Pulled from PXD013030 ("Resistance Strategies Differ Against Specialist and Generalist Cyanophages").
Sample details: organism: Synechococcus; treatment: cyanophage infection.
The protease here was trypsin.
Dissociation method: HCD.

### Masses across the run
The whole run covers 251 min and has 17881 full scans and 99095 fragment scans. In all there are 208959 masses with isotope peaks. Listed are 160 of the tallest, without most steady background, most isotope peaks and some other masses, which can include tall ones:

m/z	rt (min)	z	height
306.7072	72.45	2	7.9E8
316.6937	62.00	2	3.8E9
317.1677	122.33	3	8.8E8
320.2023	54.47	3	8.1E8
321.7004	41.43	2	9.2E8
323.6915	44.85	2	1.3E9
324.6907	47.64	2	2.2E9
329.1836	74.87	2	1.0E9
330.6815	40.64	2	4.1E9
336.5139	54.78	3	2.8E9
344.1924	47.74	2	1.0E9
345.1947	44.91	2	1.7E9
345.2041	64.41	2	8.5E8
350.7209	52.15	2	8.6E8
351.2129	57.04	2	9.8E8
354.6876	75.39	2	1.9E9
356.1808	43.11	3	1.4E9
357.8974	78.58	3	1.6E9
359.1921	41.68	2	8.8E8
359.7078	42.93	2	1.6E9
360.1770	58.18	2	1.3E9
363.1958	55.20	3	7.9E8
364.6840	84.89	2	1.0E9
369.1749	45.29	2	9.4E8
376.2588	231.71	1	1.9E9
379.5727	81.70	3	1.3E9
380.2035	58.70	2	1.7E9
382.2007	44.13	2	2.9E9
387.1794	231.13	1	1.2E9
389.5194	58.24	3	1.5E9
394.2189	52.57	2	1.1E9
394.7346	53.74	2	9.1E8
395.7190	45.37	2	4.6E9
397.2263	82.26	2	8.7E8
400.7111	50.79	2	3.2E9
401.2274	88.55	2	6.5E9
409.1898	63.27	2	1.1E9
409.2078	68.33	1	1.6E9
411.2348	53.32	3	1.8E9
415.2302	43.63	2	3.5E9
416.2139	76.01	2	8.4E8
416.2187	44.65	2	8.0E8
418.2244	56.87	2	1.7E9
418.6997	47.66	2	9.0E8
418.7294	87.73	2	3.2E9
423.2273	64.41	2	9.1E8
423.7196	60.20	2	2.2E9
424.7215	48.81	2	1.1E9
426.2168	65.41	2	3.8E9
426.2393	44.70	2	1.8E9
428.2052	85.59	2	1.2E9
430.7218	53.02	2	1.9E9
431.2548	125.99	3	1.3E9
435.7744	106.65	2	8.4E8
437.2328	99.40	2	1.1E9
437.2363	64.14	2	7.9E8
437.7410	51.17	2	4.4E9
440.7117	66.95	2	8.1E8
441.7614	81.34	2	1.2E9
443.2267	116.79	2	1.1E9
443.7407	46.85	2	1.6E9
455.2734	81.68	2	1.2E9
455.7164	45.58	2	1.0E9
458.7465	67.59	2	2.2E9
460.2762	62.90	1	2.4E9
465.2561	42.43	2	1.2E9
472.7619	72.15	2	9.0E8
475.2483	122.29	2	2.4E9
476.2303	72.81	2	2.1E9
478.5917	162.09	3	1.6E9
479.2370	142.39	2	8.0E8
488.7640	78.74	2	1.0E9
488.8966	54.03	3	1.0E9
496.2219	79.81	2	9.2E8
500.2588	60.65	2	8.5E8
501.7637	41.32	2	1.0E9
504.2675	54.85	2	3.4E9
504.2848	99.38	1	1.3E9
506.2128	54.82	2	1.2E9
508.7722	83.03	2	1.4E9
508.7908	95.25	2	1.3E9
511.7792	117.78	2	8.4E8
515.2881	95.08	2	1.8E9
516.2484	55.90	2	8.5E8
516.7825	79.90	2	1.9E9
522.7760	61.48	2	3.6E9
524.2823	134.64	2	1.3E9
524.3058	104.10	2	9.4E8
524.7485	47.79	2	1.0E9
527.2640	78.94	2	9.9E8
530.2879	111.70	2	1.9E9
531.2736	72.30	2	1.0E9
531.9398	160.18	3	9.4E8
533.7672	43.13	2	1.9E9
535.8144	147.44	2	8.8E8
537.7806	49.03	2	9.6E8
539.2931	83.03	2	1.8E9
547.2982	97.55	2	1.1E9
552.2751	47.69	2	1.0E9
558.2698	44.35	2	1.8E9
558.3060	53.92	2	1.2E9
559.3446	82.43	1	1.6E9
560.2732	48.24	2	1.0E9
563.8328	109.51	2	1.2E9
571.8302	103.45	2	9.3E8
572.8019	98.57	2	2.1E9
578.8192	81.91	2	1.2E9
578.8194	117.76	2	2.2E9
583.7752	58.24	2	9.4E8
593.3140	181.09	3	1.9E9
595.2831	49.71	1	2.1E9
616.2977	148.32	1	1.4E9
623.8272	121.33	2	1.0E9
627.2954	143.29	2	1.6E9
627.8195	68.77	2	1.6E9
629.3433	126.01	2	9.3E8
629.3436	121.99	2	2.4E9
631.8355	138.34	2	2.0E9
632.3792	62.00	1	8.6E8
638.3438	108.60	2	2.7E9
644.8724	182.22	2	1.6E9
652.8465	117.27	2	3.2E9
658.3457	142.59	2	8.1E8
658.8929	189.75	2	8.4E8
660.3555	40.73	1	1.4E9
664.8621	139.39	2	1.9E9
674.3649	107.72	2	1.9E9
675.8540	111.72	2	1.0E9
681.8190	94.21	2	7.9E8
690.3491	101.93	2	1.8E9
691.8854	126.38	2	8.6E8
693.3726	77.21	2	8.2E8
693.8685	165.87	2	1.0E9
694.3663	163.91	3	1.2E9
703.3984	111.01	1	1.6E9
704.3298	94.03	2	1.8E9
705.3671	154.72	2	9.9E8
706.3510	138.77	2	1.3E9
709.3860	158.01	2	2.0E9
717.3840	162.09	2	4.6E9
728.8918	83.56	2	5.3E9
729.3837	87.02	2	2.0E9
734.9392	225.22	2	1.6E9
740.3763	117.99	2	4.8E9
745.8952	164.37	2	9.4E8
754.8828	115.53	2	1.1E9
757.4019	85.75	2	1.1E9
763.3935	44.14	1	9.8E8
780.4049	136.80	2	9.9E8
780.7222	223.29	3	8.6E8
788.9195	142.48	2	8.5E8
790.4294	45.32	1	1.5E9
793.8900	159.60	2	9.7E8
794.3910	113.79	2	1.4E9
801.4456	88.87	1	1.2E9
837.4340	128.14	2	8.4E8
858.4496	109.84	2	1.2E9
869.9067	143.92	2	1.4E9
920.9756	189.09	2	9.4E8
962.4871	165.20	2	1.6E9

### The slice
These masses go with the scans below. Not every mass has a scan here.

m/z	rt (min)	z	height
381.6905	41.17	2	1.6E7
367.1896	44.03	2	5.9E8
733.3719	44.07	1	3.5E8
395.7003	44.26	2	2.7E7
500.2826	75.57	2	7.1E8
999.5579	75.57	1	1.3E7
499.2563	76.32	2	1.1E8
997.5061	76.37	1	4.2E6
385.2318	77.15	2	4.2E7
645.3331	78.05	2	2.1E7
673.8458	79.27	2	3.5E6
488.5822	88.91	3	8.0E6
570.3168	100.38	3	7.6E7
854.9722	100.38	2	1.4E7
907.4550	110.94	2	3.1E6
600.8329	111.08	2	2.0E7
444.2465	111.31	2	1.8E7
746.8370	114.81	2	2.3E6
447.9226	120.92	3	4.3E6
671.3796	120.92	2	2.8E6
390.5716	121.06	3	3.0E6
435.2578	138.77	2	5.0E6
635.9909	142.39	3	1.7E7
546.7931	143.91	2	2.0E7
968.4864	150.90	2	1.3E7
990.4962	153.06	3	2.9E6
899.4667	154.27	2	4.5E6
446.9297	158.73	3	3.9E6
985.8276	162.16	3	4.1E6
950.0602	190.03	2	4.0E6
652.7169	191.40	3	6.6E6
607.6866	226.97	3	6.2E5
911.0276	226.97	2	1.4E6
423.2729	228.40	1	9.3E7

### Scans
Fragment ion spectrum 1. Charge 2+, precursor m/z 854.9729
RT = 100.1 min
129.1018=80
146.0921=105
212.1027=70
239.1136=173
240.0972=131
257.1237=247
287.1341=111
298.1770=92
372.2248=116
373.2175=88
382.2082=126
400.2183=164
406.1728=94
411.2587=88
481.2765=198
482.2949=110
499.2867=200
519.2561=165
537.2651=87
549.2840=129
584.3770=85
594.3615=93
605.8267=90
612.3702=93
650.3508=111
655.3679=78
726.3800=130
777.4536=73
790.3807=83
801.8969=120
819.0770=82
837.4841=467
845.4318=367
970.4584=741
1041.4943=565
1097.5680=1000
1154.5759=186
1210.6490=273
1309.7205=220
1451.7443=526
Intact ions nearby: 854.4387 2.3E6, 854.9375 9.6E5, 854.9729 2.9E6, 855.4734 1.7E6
Shortlist:
1. TAGGIVLPGNAQEKPTR (90%)
Fragment assignments:
* 212.1027 = b3-H2O
* 287.1341 = b4
* 372.2248 = a5
* 373.2175 = y3
* 382.2082 = b5-H2O
* 400.2183 = b5
* 481.2765 = b6-H2O
* 499.2867 = b6
* 549.2840 = y10 2+
* 584.3770 = a7
* 594.3615 = b7-H2O
* 605.8267 = y11 2+
* 612.3702 = b7
* 655.3679 = y12 2+
* 1097.5680 = y10
* 1210.6490 = y11
* 1309.7205 = y12

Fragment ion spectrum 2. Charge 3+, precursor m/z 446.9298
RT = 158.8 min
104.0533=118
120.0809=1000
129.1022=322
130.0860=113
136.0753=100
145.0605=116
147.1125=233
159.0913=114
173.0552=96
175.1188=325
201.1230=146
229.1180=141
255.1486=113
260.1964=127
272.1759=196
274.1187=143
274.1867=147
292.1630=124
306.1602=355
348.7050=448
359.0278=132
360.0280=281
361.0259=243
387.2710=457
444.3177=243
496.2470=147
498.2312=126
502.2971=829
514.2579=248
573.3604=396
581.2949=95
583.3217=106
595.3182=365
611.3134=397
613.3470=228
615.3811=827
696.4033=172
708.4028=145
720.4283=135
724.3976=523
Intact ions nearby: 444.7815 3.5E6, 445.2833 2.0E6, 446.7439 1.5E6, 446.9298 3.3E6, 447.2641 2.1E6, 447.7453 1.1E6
Shortlist:
1. IDREPILDLVR (99%)
Fragment assignments:
* 175.1188 = y1
* 201.1230 = a2
* 229.1180 = b2
* 274.1867 = y2
* 306.1602 = b5 2+
* 387.2710 = y3
* 496.2470 = b4-H2O
* 498.2312 = int. DREP
* 502.2971 = y4
* 514.2579 = b4
* 583.3217 = a5
* 611.3134 = b5
* 613.3470 = y10 2+
* 615.3811 = y5
* 696.4033 = a6
* 724.3976 = b6

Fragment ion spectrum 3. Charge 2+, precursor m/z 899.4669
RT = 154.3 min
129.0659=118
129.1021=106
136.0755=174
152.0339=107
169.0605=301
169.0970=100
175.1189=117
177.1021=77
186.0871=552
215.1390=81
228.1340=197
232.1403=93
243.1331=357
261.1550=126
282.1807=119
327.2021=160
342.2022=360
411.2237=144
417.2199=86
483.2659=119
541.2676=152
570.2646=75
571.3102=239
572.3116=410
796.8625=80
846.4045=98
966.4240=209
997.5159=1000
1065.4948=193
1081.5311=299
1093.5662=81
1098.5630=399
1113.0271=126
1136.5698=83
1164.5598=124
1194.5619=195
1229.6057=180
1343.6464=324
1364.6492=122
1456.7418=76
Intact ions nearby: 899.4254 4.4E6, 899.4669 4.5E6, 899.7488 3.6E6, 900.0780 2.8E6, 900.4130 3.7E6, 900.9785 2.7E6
Shortlist:
1. LEVINMTPLNQQGQGR (99%)
Fragment assignments:
* 175.1189 = y1
* 186.0871 = int. QG
* 215.1390 = a2
* 228.1340 = int. IN
* 232.1403 = y2
* 243.1331 = b2
* 327.2021 = int. VIN
* 342.2022 = b3
* 417.2199 = y4
* 541.2676 = y10-NH3 2+
* 997.5159 = y9
* 1081.5311 = y10-NH3
* 1098.5630 = y10
* 1229.6057 = y11
* 1343.6464 = y12
* 1456.7418 = y13

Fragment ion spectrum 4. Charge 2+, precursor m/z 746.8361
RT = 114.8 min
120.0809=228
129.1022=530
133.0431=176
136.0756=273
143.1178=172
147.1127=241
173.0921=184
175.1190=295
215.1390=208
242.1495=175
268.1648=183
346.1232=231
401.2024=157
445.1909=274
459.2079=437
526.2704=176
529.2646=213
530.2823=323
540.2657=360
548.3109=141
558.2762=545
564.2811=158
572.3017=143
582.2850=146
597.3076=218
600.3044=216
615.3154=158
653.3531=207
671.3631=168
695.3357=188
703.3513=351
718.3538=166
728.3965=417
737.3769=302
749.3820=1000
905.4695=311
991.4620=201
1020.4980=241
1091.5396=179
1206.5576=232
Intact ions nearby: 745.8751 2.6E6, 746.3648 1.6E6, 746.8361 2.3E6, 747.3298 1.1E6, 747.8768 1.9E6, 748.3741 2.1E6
Shortlist:
1. GVC(cam)NAC(cam)LWQEQK (55%)
Fragment assignments:
* 129.1022 = a2
* 133.0431 = immonium C(cam)
* 147.1127 = y1
* 718.3538 = y5
* 991.4620 = y7

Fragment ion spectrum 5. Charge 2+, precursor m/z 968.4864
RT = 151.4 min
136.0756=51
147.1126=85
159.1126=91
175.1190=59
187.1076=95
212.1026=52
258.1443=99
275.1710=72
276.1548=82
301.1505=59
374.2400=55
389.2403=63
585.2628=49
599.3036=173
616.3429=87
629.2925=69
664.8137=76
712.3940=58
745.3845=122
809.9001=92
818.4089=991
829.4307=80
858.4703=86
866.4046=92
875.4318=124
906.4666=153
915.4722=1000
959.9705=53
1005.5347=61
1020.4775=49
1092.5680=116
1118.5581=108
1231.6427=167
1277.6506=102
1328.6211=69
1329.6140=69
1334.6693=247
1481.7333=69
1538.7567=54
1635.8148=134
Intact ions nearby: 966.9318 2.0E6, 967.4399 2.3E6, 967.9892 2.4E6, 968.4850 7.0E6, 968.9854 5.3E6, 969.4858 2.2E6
Shortlist:
1. SVNPGFGGQSFIENQVQK (99%)
Fragment assignments:
* 147.1126 = y1
* 159.1126 = a2
* 187.1076 = b2
* 212.1026 = int. NP
* 258.1443 = y2-NH3
* 275.1710 = y2
* 301.1505 = b3
* 374.2400 = y3
* 585.2628 = b6-NH3
* 616.3429 = y5
* 745.3845 = y6
* 809.9001 = y15-NH3 2+
* 818.4089 = y15 2+
* 858.4703 = y7
* 875.4318 = y16 2+
* 959.9705 = precursor-NH3 2+
* 1005.5347 = y8
* 1092.5680 = y9
* 1277.6506 = y11
* 1334.6693 = y12
* 1481.7333 = y13
* 1538.7567 = y14
* 1635.8148 = y15

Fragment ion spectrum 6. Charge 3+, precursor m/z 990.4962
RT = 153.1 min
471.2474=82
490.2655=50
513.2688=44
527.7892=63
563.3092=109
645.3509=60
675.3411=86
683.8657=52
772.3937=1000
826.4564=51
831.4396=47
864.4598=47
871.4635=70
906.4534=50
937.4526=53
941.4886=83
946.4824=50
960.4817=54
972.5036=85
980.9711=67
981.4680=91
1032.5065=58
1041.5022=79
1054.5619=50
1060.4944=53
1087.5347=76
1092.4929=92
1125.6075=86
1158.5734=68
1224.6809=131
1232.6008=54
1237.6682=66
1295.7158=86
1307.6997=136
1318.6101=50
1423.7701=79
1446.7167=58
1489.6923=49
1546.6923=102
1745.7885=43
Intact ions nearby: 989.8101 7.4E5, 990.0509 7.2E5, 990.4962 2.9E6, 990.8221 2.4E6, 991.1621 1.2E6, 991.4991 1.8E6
Shortlist:
1. M(ox)RPGAVVVDLAVAQGGNC(cam)ADTVPGQTVDR (90%)
Fragment assignments:
* 471.2474 = b9 2+
* 490.2655 = y4
* 527.7892 = b10 2+
* 563.3092 = b11 2+
* 675.3411 = y6
* 772.3937 = y7
* 826.4564 = b8
* 871.4635 = y8
* 906.4534 = b18 2+
* 941.4886 = b9
* 972.5036 = y9
* 1041.5022 = b21-NH3 2+
* 1054.5619 = b10
* 1087.5347 = y10
* 1125.6075 = b11
* 1158.5734 = y11
* 1224.6809 = b12
* 1295.7158 = b13
* 1318.6101 = y12
* 1423.7701 = b14
* 1546.6923 = y15
* 1745.7885 = y17

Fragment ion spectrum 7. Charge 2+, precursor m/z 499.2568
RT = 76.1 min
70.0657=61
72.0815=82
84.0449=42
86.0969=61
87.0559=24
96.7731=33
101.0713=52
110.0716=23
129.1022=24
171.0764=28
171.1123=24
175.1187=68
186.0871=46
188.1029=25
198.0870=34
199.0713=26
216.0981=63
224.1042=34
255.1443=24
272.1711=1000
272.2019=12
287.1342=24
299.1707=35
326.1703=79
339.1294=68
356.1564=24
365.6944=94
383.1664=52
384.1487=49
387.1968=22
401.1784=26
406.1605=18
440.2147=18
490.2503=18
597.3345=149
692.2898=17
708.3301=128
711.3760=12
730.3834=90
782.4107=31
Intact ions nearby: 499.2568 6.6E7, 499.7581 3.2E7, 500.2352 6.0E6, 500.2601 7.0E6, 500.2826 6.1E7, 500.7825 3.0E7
Shortlist:
1. QSANPLDPR (99%)
Fragment assignments:
* 70.0657 = immonium P
* 84.0449 = immonium Q-NH3
* 86.0969 = immonium L/I
* 87.0559 = immonium N
* 101.0713 = a1
* 175.1187 = y1
* 186.0871 = int. AN
* 188.1029 = a2
* 198.0870 = b2-H2O
* 199.0713 = b2-NH3
* 216.0981 = b2
* 255.1443 = y2-NH3
* 272.1711 = y2
* 287.1342 = b3
* 299.1707 = y5 2+
* 326.1703 = int. PLD
* 383.1664 = b4-H2O
* 384.1487 = b4-NH3
* 387.1968 = y3
* 401.1784 = b4
* 440.2147 = int. NPLD
* 490.2503 = precursor-H2O 2+
* 597.3345 = y5
* 708.3301 = b7-H2O
* 711.3760 = y6
* 782.4107 = y7

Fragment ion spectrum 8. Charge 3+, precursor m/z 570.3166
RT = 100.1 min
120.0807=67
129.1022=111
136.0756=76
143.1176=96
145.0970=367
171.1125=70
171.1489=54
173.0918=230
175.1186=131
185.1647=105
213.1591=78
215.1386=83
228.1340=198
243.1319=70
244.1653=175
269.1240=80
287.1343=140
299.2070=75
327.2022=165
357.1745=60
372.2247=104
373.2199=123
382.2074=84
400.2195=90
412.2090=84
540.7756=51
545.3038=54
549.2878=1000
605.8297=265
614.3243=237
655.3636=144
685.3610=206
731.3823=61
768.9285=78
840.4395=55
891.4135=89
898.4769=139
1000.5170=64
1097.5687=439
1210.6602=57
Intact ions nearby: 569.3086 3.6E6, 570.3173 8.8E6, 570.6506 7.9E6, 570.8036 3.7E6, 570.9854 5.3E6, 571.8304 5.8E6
Same neutral mass as scan 1, in a different charge state and at about the same time. Shared peaks include that scan's b4, b5, y3, y10, y10 2+, y11, y11 2+ and y12 2+.
Shortlist:
1. TAGGIVLPGNAQEKPTR (99%)
Fragment assignments:
* 143.1176 = int. GI-CO
* 145.0970 = a2
* 171.1125 = int. GI
* 173.0918 = b2
* 175.1186 = y1
* 185.1647 = int. IV-CO
* 213.1591 = int. IV
* 228.1340 = int. GGI
* 269.1240 = b4-H2O
* 287.1343 = b4
* 327.2022 = int. KPT
* 372.2247 = a5
* 373.2199 = y3
* 382.2074 = b5-H2O
* 400.2195 = b5
* 540.7756 = y10-NH3 2+
* 549.2878 = y10 2+
* 605.8297 = y11 2+
* 655.3636 = y12 2+
* 768.9285 = y15 2+
* 1000.5170 = y9
* 1097.5687 = y10
* 1210.6602 = y11

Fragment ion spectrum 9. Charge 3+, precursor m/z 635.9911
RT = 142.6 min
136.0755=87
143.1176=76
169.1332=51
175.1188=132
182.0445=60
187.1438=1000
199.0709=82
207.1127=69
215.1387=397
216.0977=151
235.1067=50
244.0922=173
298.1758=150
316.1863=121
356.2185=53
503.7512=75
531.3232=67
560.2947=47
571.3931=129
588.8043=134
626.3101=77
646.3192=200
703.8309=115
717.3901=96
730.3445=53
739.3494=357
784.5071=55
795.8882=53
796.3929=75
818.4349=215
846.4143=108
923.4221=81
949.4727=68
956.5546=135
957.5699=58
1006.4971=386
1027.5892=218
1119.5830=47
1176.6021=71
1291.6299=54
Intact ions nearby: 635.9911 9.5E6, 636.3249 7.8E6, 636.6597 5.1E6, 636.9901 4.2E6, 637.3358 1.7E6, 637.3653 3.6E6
Shortlist: unassigned

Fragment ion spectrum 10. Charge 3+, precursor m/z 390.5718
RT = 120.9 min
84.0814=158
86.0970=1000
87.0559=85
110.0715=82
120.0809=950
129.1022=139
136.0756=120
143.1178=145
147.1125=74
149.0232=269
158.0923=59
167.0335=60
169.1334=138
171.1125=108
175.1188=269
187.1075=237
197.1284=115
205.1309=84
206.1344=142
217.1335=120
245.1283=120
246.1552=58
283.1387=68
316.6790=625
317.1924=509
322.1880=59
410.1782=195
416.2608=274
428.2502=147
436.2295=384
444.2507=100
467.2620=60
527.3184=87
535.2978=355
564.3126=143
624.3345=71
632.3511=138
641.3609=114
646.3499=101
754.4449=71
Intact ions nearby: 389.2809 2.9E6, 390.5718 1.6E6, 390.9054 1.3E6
Shortlist:
1. KADLVNLVAAR (99%)
Fragment assignments:
* 84.0814 = immonium K-NH3
* 86.0970 = immonium L/I
* 87.0559 = immonium N
* 158.0923 = y1-NH3
* 175.1188 = y1
* 246.1552 = y2
* 317.1924 = y3
* 416.2608 = y4
* 428.2502 = b4
* 527.3184 = b5
* 624.3345 = b6-NH3
* 641.3609 = b6
* 754.4449 = b7

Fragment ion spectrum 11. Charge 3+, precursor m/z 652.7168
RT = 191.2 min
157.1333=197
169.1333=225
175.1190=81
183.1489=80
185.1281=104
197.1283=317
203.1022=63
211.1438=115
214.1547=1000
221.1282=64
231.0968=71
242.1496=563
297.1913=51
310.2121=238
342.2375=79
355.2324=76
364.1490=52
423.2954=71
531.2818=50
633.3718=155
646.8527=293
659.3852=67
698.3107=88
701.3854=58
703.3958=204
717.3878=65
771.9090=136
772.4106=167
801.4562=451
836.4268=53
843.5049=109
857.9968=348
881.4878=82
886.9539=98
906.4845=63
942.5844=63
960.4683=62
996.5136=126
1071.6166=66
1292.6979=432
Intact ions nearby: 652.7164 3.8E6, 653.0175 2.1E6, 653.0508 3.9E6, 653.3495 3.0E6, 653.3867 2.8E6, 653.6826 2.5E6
Shortlist:
1. (cam)-AILPVLPAKDTFPYVVR (65%)
Fragment assignments:
* 169.1333 = int. PV-CO
* 175.1190 = y1
* 183.1489 = int. LP-CO
* 197.1283 = int. PV
* 211.1438 = int. LP
* 214.1547 = a2
* 242.1496 = b2
* 297.1913 = int. PAK
* 310.2121 = int. LPV
* 355.2324 = b3
* 364.1490 = int. DTF
* 423.2954 = int. ILPV
* 633.3718 = y5
* 646.8527 = y11 2+
* 703.3958 = y12 2+
* 801.4562 = y14 2+
* 857.9968 = y15 2+
* 881.4878 = y7
* 996.5136 = y8
* 1292.6979 = y11

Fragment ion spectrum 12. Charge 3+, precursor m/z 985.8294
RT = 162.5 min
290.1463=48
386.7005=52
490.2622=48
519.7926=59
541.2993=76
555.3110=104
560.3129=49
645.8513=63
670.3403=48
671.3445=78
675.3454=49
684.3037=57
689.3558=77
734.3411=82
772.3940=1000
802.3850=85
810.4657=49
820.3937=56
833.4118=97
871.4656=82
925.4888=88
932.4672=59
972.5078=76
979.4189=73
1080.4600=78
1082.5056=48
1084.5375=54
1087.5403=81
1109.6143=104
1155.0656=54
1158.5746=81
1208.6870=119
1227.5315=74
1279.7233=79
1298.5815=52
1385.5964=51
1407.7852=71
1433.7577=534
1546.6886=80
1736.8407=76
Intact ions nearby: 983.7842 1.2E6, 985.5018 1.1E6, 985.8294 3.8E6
Shortlist:
1. MRPGAVVVDLAVAQGGNC(cam)ADTVPGQTVDR picked at isotope +2 (99%)
Fragment assignments:
* 290.1463 = y2
* 386.7005 = y7 2+
* 490.2622 = y4
* 519.7926 = b10 2+
* 555.3110 = b11 2+
* 675.3454 = y6
* 772.3940 = y7
* 810.4657 = b8
* 871.4656 = y8
* 925.4888 = b9
* 972.5078 = y9
* 1087.5403 = y10
* 1109.6143 = b11
* 1158.5746 = y11
* 1208.6870 = b12
* 1279.7233 = b13
* 1407.7852 = b14
* 1546.6886 = y15

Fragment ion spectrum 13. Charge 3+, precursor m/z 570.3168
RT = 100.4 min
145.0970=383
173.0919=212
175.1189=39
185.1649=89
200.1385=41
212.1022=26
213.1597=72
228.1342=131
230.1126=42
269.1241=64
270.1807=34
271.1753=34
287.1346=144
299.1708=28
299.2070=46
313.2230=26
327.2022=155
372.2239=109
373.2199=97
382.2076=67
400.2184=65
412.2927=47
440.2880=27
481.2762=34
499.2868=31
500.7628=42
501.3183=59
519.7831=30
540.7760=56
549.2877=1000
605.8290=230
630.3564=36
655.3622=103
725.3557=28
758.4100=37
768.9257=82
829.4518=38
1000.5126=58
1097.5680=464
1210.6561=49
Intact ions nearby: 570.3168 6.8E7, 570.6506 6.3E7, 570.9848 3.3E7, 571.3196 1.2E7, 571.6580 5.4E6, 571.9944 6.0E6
Same precursor as scan 8 and at about the same time. Recurring here: that scan's y3, y9, y10, y10 2+, y11, y11 2+, y12 2+ and y15 2+.
Shortlist:
1. TAGGIVLPGNAQEKPTR (99%)
Fragment assignments:
* 145.0970 = a2
* 173.0919 = b2
* 175.1189 = y1
* 185.1649 = int. IV-CO
* 212.1022 = b3-H2O
* 213.1597 = int. IV
* 228.1342 = int. GGI
* 230.1126 = b3
* 269.1241 = b4-H2O
* 270.1807 = int. GIV
* 287.1346 = b4
* 299.1708 = int. AGGI
* 327.2022 = int. KPT
* 372.2239 = a5
* 373.2199 = y3
* 382.2076 = b5-H2O
* 400.2184 = b5
* 481.2762 = b6-H2O
* 499.2868 = b6
* 500.7628 = y9 2+
* 501.3183 = y4
* 540.7760 = y10-NH3 2+
* 549.2877 = y10 2+
* 605.8290 = y11 2+
* 630.3564 = y5
* 655.3622 = y12 2+
* 758.4100 = y6
* 768.9257 = y15 2+
* 829.4518 = y7
* 1000.5126 = y9
* 1097.5680 = y10
* 1210.6561 = y11

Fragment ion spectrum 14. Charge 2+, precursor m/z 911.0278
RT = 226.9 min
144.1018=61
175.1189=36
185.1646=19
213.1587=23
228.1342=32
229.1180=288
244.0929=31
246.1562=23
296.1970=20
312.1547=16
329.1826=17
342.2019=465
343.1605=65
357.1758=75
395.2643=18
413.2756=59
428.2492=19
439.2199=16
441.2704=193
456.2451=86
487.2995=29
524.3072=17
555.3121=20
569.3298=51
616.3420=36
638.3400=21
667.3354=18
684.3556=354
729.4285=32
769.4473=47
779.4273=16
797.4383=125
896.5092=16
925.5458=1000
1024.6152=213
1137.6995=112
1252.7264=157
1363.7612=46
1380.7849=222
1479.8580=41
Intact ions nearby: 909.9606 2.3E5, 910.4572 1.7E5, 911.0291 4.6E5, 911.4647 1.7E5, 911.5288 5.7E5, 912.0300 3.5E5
Shortlist:
1. IN(deam)LVQDLVPILEQVAR (98%)
Fragment assignments:
* 175.1189 = y1
* 185.1646 = int. LV-CO
* 213.1587 = int. LV
* 228.1342 = int. VQ
* 229.1180 = b2
* 244.0929 = int. QD
* 246.1562 = y2
* 342.2019 = b3
* 343.1605 = int. VQD
* 357.1758 = int. QDL
* 413.2756 = a4
* 441.2704 = b4
* 456.2451 = int. N(deam)LVQ
* 569.3298 = b5
* 667.3354 = b6-NH3
* 684.3556 = b6
* 769.4473 = a7
* 779.4273 = b7-H2O
* 797.4383 = b7
* 896.5092 = b8
* 925.5458 = y8
* 1024.6152 = y9
* 1137.6995 = y10
* 1252.7264 = y11
* 1363.7612 = y12-NH3
* 1380.7849 = y12
* 1479.8580 = y13

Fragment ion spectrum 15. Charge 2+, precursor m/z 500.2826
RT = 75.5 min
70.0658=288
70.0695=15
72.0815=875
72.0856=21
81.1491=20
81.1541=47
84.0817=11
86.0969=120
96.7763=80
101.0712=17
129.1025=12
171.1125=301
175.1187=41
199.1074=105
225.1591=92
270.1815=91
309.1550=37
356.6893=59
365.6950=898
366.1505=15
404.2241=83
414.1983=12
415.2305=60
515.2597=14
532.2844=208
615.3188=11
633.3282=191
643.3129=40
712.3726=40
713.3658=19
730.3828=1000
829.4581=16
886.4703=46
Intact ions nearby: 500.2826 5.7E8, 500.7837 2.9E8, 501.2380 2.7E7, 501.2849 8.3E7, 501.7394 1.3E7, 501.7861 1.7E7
Shortlist:
1. LGVPTQSAAR (99%)
Fragment assignments:
* 70.0658 = immonium P
* 72.0815 = immonium V
* 86.0969 = immonium L/I
* 101.0712 = immonium Q
* 171.1125 = b2
* 175.1187 = y1
* 199.1074 = int. PT
* 270.1815 = b3
* 356.6893 = y7-H2O 2+
* 365.6950 = y7 2+
* 404.2241 = y4
* 414.1983 = int. PTQS
* 415.2305 = y8 2+
* 515.2597 = y5-NH3
* 532.2844 = y5
* 615.3188 = y6-H2O
* 633.3282 = y6
* 712.3726 = y7-H2O
* 713.3658 = y7-NH3
* 730.3828 = y7
* 829.4581 = y8
* 886.4703 = y9

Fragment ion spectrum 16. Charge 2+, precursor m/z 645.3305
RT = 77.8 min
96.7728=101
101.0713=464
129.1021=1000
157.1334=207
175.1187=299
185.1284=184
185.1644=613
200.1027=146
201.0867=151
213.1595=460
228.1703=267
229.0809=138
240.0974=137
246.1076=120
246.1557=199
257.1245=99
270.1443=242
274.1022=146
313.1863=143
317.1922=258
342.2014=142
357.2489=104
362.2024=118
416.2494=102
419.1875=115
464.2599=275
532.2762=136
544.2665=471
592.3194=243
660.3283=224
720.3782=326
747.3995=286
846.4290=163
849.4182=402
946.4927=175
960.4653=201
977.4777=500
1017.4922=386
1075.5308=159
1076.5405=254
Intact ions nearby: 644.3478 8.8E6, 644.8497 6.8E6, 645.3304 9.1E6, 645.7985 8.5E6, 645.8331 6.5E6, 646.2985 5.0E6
Shortlist:
1. LAQQEQQFAAR (99%)
Fragment assignments:
* 101.0713 = immonium Q
* 157.1334 = a2
* 175.1187 = y1
* 185.1284 = b2
* 246.1557 = y2
* 313.1863 = b3
* 317.1922 = y3
* 464.2599 = y4
* 544.2665 = y9-H2O 2+
* 592.3194 = y5
* 720.3782 = y6
* 849.4182 = y7
* 977.4777 = y8

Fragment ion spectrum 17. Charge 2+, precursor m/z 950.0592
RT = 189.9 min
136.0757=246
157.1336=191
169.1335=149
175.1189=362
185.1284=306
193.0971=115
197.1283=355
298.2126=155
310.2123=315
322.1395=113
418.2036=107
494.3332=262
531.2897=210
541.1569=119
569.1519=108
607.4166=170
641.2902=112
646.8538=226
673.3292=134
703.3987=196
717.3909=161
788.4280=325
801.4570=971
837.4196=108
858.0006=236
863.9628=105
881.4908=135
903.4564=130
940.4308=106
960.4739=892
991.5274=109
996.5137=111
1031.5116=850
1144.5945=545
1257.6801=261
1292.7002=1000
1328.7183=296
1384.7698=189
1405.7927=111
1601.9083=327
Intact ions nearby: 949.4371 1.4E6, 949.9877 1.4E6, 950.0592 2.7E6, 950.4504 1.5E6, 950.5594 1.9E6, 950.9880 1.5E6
Shortlist:
1. AILPVLPAKDTFPYVVR (90%)
Fragment assignments:
* 136.0757 = immonium Y
* 157.1336 = a2
* 169.1335 = int. PV-CO
* 175.1189 = y1
* 185.1284 = b2
* 197.1283 = int. PV
* 298.2126 = b3
* 310.2123 = int. LPV
* 494.3332 = b5
* 607.4166 = b6
* 646.8538 = y11 2+
* 703.3987 = y12 2+
* 801.4570 = y14 2+
* 858.0006 = y15 2+
* 881.4908 = y7
* 996.5137 = y8
* 1292.7002 = y11
* 1405.7927 = y12
* 1601.9083 = y14

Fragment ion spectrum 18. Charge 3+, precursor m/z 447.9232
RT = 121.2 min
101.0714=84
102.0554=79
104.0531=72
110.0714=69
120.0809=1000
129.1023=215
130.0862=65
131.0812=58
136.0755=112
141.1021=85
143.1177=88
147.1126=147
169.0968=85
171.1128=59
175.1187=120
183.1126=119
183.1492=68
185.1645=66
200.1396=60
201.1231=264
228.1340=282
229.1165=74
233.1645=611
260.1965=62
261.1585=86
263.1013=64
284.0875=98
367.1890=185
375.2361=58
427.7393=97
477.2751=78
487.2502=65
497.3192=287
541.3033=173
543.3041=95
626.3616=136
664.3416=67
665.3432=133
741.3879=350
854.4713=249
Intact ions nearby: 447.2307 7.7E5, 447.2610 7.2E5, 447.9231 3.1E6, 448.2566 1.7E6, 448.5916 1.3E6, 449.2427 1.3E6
Shortlist:
1. FIGAVLDEPRPK (99%)
Fragment assignments:
* 102.0554 = immonium E
* 120.0809 = immonium F
* 129.1023 = y1-H2O
* 130.0862 = y1-NH3
* 143.1177 = int. IG-CO
* 147.1126 = y1
* 171.1128 = int. IG
* 201.1231 = int. LD-CO
* 228.1340 = int. GAV
* 229.1165 = int. LD
* 233.1645 = a2
* 261.1585 = b2
* 427.7393 = y7 2+
* 477.2751 = y8 2+
* 497.3192 = y4
* 541.3033 = y10 2+
* 626.3616 = y5
* 741.3879 = y6
* 854.4713 = y7

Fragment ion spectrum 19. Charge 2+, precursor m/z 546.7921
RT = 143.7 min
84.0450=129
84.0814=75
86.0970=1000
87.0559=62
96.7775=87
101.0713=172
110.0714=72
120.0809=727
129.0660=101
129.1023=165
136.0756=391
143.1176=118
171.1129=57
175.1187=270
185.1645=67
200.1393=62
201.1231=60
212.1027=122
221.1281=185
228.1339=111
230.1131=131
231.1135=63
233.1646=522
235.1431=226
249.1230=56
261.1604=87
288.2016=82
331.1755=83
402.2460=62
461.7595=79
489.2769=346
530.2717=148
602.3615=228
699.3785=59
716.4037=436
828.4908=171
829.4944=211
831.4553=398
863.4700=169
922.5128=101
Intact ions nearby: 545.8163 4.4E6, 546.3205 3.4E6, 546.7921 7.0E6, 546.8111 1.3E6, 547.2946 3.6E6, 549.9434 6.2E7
Shortlist:
1. GATFNLSNLR (99%)
Fragment assignments:
* 86.0970 = immonium L/I
* 87.0559 = immonium N
* 101.0713 = a2
* 120.0809 = immonium F
* 129.0660 = b2
* 175.1187 = y1
* 200.1393 = int. NL-CO
* 201.1231 = int. LS
* 212.1027 = b3-H2O
* 221.1281 = int. TF-CO
* 228.1339 = int. NL
* 230.1131 = b3
* 231.1135 = int. TF-H2O
* 249.1230 = int. TF
* 288.2016 = y2
* 402.2460 = y3
* 489.2769 = y4
* 602.3615 = y5
* 699.3785 = y6-NH3
* 716.4037 = y6
* 863.4700 = y7

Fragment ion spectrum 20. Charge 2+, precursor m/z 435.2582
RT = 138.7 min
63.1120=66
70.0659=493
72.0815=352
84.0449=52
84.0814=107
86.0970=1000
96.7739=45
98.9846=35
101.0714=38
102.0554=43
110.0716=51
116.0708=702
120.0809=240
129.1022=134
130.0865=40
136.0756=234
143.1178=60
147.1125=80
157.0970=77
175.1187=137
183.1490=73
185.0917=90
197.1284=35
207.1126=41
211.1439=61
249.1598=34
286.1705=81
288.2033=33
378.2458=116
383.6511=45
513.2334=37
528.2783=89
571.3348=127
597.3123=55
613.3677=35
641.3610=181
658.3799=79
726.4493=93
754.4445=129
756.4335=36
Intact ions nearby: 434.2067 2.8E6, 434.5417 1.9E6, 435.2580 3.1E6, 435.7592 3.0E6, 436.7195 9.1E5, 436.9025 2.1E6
Shortlist:
1. RLEELLP (70%)
Fragment assignments:
* 70.0659 = immonium P
* 84.0449 = immonium E-H2O
* 86.0970 = immonium L/I
* 102.0554 = immonium E
* 116.0708 = y1
* 211.1439 = y2-H2O
* 528.2783 = b4
* 613.3677 = a5
* 641.3610 = b5
* 726.4493 = a6
* 754.4445 = b6

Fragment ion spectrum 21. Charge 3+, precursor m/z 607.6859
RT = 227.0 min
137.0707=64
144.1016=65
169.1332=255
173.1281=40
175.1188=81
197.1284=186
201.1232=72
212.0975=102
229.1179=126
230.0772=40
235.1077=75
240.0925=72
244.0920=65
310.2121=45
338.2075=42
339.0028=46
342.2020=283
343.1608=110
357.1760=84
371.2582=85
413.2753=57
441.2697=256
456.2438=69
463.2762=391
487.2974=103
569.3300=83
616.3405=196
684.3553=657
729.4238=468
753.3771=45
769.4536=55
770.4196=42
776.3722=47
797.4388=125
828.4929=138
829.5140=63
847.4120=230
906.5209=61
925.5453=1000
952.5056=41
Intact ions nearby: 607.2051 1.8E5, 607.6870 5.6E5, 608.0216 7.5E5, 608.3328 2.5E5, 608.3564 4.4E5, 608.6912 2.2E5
Same neutral mass as scan 14, in a different charge state and at about the same time. Recurring here: scan 14's b2, b3, b4, b5, b6, b7, y1 and y8.
Shortlist:
1. IN(deam)LVQDLVPILEQVAR (98%)
Fragment assignments:
* 169.1332 = int. VP-CO
* 175.1188 = y1
* 197.1284 = int. VP
* 201.1232 = a2
* 229.1179 = b2
* 244.0920 = int. QD
* 310.2121 = int. LVP
* 342.2020 = b3
* 343.1608 = int. VQD
* 357.1760 = int. QDL
* 413.2753 = a4
* 441.2697 = b4
* 456.2438 = int. N(deam)LVQ
* 463.2762 = y8 2+
* 569.3300 = b5
* 684.3553 = b6
* 797.4388 = b7
* 828.4929 = y7
* 925.5453 = y8

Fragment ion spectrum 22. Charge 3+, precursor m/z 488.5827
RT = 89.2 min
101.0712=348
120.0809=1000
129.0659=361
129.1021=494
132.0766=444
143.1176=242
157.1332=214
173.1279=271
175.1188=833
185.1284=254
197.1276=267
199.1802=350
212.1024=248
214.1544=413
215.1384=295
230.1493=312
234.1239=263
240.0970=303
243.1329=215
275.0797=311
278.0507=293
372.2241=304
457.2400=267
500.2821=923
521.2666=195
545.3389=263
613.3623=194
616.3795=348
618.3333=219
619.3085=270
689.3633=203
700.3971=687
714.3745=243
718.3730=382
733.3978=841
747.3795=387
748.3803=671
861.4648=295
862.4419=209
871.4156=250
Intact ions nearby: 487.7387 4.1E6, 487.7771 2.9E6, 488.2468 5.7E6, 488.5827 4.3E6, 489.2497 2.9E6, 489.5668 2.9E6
Shortlist:
1. QQFEQDAAEIKR picked at isotope +1 (70%)
Fragment assignments:
* 101.0712 = a1
* 120.0809 = immonium F
* 175.1188 = y1
* 240.0970 = b2-NH3
* 457.2400 = y8-NH3 2+
* 521.2666 = y9-H2O 2+
* 545.3389 = y4
* 616.3795 = y5

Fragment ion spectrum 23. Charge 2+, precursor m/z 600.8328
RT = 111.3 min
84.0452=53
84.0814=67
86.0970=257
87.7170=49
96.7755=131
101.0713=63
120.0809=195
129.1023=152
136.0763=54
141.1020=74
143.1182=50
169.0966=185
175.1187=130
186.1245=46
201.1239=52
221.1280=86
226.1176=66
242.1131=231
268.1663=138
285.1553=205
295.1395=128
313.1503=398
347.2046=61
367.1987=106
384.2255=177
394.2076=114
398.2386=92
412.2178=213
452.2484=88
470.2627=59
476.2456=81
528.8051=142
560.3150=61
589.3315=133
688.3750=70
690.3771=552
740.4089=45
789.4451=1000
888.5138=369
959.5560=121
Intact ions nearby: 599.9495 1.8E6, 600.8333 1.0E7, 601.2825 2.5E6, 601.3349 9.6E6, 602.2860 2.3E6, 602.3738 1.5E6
Shortlist:
1. SGPAVVTLETAR (99%)
Fragment assignments:
* 84.0452 = immonium E-H2O
* 86.0970 = immonium L/I
* 141.1020 = int. PA-CO
* 169.0966 = int. PA
* 175.1187 = y1
* 201.1239 = int. VT
* 226.1176 = int. GPA
* 242.1131 = b3
* 268.1663 = int. PAV
* 285.1553 = a4
* 295.1395 = b4-H2O
* 313.1503 = b4
* 347.2046 = y3
* 384.2255 = a5
* 394.2076 = b5-H2O
* 412.2178 = b5
* 476.2456 = y4
* 528.8051 = y10 2+
* 589.3315 = y5
* 690.3771 = y6
* 789.4451 = y7
* 888.5138 = y8
* 959.5560 = y9

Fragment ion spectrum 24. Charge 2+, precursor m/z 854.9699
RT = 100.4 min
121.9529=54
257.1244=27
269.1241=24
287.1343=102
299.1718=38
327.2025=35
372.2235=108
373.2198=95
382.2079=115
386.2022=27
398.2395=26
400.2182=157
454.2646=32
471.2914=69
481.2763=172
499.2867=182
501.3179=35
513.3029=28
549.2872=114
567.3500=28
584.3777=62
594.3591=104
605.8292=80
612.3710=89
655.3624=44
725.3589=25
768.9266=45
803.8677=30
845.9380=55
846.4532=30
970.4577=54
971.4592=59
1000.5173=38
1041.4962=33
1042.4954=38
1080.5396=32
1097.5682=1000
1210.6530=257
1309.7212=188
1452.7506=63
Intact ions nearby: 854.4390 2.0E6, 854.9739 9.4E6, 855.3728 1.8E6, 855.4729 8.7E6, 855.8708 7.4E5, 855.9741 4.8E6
Same neutral mass as scan 8, in a different charge state and at about the same time. Shared peaks include scan 8's y3, y9, y10, y10 2+, y11, y11 2+, y12 2+ and y15 2+.
Shortlist:
1. TAGGIVLPGNAQEKPTR (99%)
Fragment assignments:
* 269.1241 = b4-H2O
* 287.1343 = b4
* 299.1718 = int. AGGI
* 327.2025 = int. KPT
* 372.2235 = a5
* 373.2198 = y3
* 382.2079 = b5-H2O
* 386.2022 = int. QEK
* 400.2182 = b5
* 471.2914 = a6
* 481.2763 = b6-H2O
* 499.2867 = b6
* 501.3179 = y4
* 549.2872 = y10 2+
* 584.3777 = a7
* 594.3591 = b7-H2O
* 605.8292 = y11 2+
* 612.3710 = b7
* 655.3624 = y12 2+
* 768.9266 = y15 2+
* 846.4532 = precursor-NH3 2+
* 1000.5173 = y9
* 1080.5396 = y10-NH3
* 1097.5682 = y10
* 1210.6530 = y11
* 1309.7212 = y12

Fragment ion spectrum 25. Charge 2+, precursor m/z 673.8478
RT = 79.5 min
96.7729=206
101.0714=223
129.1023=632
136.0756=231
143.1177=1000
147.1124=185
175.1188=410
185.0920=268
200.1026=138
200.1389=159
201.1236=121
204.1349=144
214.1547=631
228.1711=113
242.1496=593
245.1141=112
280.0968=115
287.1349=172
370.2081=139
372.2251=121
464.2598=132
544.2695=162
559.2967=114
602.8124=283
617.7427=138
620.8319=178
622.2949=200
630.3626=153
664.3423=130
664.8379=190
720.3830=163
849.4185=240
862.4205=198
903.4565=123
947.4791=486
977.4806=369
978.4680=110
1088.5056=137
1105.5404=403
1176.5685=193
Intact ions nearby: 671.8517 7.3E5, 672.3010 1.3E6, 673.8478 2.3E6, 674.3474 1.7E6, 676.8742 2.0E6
Compared with scan 16, this peptide measures about 57.03 Da heavier. The peaks in common include scan 16's y1, y4, y6, y7 and y8.
Shortlist:
1. (cam)-LAQQEQQFAAR (75%)
Fragment assignments:
* 101.0714 = immonium Q
* 143.1177 = a1
* 175.1188 = y1
* 200.1026 = int. AQ
* 214.1547 = a2
* 242.1496 = b2
* 370.2081 = b3
* 464.2598 = y4
* 544.2695 = y9-H2O 2+
* 664.8379 = precursor-H2O 2+
* 720.3830 = y6
* 849.4185 = y7
* 977.4806 = y8
* 1088.5056 = y9-NH3
* 1105.5404 = y9
* 1176.5685 = y10

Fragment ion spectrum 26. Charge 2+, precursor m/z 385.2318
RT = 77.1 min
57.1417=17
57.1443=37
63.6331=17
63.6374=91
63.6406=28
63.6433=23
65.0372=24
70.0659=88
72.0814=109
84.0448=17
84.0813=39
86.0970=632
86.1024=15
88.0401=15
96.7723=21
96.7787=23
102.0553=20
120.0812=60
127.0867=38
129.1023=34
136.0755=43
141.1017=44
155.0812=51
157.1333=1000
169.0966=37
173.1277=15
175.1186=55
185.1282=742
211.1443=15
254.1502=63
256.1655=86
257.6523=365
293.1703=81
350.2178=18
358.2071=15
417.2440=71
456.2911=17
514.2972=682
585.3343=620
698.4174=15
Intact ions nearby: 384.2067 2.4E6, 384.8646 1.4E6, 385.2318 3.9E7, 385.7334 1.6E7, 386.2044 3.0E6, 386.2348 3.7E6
Shortlist:
1. ALAPLER (35%)
2. AIAPLER (35%)
Fragment assignments (best match):
* 70.0659 = immonium P
* 84.0448 = immonium E-H2O
* 86.0970 = immonium L/I
* 102.0553 = immonium E
* 141.1017 = int. AP-CO
* 157.1333 = a2
* 169.0966 = int. AP
* 175.1186 = y1
* 185.1282 = b2
* 211.1443 = int. PL
* 256.1655 = b3
* 257.6523 = y4 2+
* 293.1703 = y5 2+
* 417.2440 = y3
* 514.2972 = y4
* 585.3343 = y5
* 698.4174 = y6

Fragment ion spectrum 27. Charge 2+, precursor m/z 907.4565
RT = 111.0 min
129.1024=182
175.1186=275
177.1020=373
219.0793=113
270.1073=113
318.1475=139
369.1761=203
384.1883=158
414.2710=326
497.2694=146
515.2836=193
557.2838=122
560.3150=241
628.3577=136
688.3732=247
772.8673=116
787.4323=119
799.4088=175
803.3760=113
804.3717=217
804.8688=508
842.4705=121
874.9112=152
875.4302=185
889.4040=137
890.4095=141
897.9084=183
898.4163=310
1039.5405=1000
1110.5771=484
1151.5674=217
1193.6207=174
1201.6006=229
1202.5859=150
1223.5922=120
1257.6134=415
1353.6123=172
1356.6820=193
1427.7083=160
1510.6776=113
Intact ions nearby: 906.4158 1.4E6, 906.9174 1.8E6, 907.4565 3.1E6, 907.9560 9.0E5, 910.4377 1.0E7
Shortlist:
1. AESVAVM(ox)APAEADAAPVAK (90%)
Fragment assignments:
* 129.1024 = y1-H2O
* 270.1073 = b3-H2O
* 318.1475 = int. AVM(ox)
* 369.1761 = b4-H2O
* 414.2710 = y4
* 1039.5405 = y11
* 1110.5771 = y12
* 1193.6207 = y13-CH4SO
* 1257.6134 = y13
* 1356.6820 = y14
* 1427.7083 = y15

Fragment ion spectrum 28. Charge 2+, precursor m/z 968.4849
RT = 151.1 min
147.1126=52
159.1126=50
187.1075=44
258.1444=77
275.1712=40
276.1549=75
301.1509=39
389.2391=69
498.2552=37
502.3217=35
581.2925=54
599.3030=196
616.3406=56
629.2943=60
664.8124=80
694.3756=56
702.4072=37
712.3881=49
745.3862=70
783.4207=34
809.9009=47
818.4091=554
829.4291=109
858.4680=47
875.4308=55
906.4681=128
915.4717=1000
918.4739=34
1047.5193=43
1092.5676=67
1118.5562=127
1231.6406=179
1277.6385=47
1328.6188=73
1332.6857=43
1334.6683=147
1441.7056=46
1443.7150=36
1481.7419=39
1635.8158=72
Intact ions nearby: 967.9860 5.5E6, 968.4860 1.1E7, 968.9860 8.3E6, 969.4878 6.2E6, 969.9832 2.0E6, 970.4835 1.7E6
Same precursor as scan 5 and at about the same time. Shared peaks include that scan's y7, y9, y11, y12, y13, y15, y15 2+ and y16 2+.
Shortlist:
1. SVNPGFGGQSFIENQVQK (99%)
Fragment assignments:
* 147.1126 = y1
* 159.1126 = a2
* 187.1075 = b2
* 258.1444 = y2-NH3
* 275.1712 = y2
* 301.1509 = b3
* 616.3406 = y5
* 745.3862 = y6
* 809.9009 = y15-NH3 2+
* 818.4091 = y15 2+
* 858.4680 = y7
* 875.4308 = y16 2+
* 1092.5676 = y9
* 1277.6385 = y11
* 1334.6683 = y12
* 1481.7419 = y13
* 1635.8158 = y15

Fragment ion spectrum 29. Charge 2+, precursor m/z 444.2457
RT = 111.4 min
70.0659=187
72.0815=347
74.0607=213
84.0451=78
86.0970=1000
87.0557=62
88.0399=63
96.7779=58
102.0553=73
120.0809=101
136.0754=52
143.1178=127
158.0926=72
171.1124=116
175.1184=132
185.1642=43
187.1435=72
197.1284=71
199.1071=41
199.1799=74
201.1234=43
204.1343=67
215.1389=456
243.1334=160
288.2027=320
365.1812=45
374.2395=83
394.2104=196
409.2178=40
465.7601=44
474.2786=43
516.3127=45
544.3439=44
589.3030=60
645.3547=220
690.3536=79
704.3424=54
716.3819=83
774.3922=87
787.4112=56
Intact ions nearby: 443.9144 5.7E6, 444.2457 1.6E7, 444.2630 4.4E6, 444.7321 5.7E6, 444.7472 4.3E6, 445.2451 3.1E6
Shortlist:
1. LEELDIR (99%)
Fragment assignments:
* 84.0451 = immonium E-H2O
* 86.0970 = immonium L/I
* 88.0399 = immonium D
* 102.0553 = immonium E
* 158.0926 = y1-NH3
* 175.1184 = y1
* 215.1389 = a2
* 243.1334 = b2
* 288.2027 = y2
* 516.3127 = y4
* 645.3547 = y5
* 774.3922 = y6

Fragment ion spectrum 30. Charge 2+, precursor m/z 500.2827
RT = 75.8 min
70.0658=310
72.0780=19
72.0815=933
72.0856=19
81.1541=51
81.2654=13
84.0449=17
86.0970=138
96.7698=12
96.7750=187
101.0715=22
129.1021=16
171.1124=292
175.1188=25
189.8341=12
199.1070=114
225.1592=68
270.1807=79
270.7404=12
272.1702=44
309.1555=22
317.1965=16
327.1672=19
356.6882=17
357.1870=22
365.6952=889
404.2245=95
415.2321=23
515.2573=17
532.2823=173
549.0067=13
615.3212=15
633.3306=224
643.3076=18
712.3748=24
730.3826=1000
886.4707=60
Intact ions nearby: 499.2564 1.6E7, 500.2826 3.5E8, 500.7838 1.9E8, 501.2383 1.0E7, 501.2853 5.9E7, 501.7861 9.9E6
The same precursor as scan 15 and at about the same time. Shared peaks include scan 15's y1, y4, y5, y6, y7, y7 2+, y8 2+ and y9.
Shortlist:
1. LGVPTQSAAR (99%)
Fragment assignments:
* 70.0658 = immonium P
* 72.0815 = immonium V
* 84.0449 = immonium Q-NH3
* 86.0970 = immonium L/I
* 101.0715 = immonium Q
* 171.1124 = b2
* 175.1188 = y1
* 199.1070 = int. PT
* 270.1807 = b3
* 309.1555 = int. PTQ-H2O
* 317.1965 = y3
* 327.1672 = int. PTQ
* 356.6882 = y7-H2O 2+
* 365.6952 = y7 2+
* 404.2245 = y4
* 415.2321 = y8 2+
* 515.2573 = y5-NH3
* 532.2823 = y5
* 615.3212 = y6-H2O
* 633.3306 = y6
* 712.3748 = y7-H2O
* 730.3826 = y7
* 886.4707 = y9

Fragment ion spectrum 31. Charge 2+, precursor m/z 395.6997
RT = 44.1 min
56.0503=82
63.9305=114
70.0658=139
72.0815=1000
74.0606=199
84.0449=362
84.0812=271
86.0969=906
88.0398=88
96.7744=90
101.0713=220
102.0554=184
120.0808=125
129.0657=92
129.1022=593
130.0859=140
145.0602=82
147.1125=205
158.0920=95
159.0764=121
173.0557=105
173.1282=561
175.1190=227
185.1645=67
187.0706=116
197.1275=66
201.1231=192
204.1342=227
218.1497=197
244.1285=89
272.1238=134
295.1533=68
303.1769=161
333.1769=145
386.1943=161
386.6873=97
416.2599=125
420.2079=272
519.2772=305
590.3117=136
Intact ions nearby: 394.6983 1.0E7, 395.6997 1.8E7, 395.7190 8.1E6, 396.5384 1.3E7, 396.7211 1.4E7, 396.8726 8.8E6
Shortlist:
1. DGVVSE(cam)K (75%)
Fragment assignments:
* 72.0815 = immonium V
* 84.0812 = immonium K-NH3
* 88.0398 = a1
* 129.1022 = y1-H2O
* 130.0859 = y1-NH3
* 145.0602 = a2
* 147.1125 = y1
* 173.0557 = b2
* 244.1285 = a3
* 272.1238 = b3
* 333.1769 = y2
* 420.2079 = y3
* 519.2772 = y4

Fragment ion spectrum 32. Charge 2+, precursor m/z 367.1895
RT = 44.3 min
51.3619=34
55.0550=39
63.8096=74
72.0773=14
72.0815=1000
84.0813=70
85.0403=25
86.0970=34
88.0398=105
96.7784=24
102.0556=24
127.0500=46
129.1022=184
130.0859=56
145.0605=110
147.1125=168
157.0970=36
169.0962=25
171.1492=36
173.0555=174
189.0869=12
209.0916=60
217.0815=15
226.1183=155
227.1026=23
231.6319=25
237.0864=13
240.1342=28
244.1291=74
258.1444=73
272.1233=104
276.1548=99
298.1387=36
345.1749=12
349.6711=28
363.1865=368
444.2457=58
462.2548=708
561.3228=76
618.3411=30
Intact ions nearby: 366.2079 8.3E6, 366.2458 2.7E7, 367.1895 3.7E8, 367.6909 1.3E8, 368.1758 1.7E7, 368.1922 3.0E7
Shortlist:
1. DGVVSEK (99%)
Fragment assignments:
* 72.0815 = immonium V
* 84.0813 = immonium K-NH3
* 88.0398 = a1
* 102.0556 = immonium E
* 129.1022 = y1-H2O
* 130.0859 = y1-NH3
* 145.0605 = a2
* 147.1125 = y1
* 157.0970 = int. GV
* 173.0555 = b2
* 189.0869 = int. SE-CO
* 217.0815 = int. SE
* 231.6319 = y4 2+
* 244.1291 = a3
* 258.1444 = y2-H2O
* 272.1233 = b3
* 276.1548 = y2
* 345.1749 = y3-H2O
* 363.1865 = y3
* 444.2457 = y4-H2O
* 462.2548 = y4
* 561.3228 = y5
* 618.3411 = y6

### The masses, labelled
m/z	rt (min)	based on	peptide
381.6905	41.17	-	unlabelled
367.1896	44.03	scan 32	DGVVSEK
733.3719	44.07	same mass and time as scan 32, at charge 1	DGVVSEK
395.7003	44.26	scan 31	DGVVSE(cam)K (uncertain)
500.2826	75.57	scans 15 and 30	LGVPTQSAAR
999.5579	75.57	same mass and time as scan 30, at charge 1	LGVPTQSAAR
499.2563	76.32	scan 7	QSANPLDPR
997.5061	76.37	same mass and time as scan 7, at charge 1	QSANPLDPR
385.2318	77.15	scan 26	ALAPLER (only a guess)
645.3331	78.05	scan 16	LAQQEQQFAAR
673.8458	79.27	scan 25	(cam)-LAQQEQQFAAR (uncertain)
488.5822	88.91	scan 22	QQFEQDAAEIKR picked at isotope +1 (uncertain)
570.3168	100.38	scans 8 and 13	TAGGIVLPGNAQEKPTR
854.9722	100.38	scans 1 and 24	TAGGIVLPGNAQEKPTR
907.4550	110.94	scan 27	AESVAVM(ox)APAEADAAPVAK
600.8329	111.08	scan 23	SGPAVVTLETAR
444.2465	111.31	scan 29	LEELDIR
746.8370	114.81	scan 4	GVC(cam)NAC(cam)LWQEQK (uncertain)
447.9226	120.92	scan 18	FIGAVLDEPRPK
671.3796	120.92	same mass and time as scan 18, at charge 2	FIGAVLDEPRPK
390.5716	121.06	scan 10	KADLVNLVAAR
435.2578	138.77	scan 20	RLEELLP (uncertain)
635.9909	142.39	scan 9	unlabelled
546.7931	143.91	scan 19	GATFNLSNLR
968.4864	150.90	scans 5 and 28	SVNPGFGGQSFIENQVQK
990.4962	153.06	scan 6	M(ox)RPGAVVVDLAVAQGGNC(cam)ADTVPGQTVDR
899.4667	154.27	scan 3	LEVINMTPLNQQGQGR
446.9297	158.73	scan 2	IDREPILDLVR
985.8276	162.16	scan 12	MRPGAVVVDLAVAQGGNC(cam)ADTVPGQTVDR picked at isotope +2
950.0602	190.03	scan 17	AILPVLPAKDTFPYVVR
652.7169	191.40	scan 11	(cam)-AILPVLPAKDTFPYVVR (uncertain)
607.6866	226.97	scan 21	IN(deam)LVQDLVPILEQVAR
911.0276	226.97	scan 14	IN(deam)LVQDLVPILEQVAR
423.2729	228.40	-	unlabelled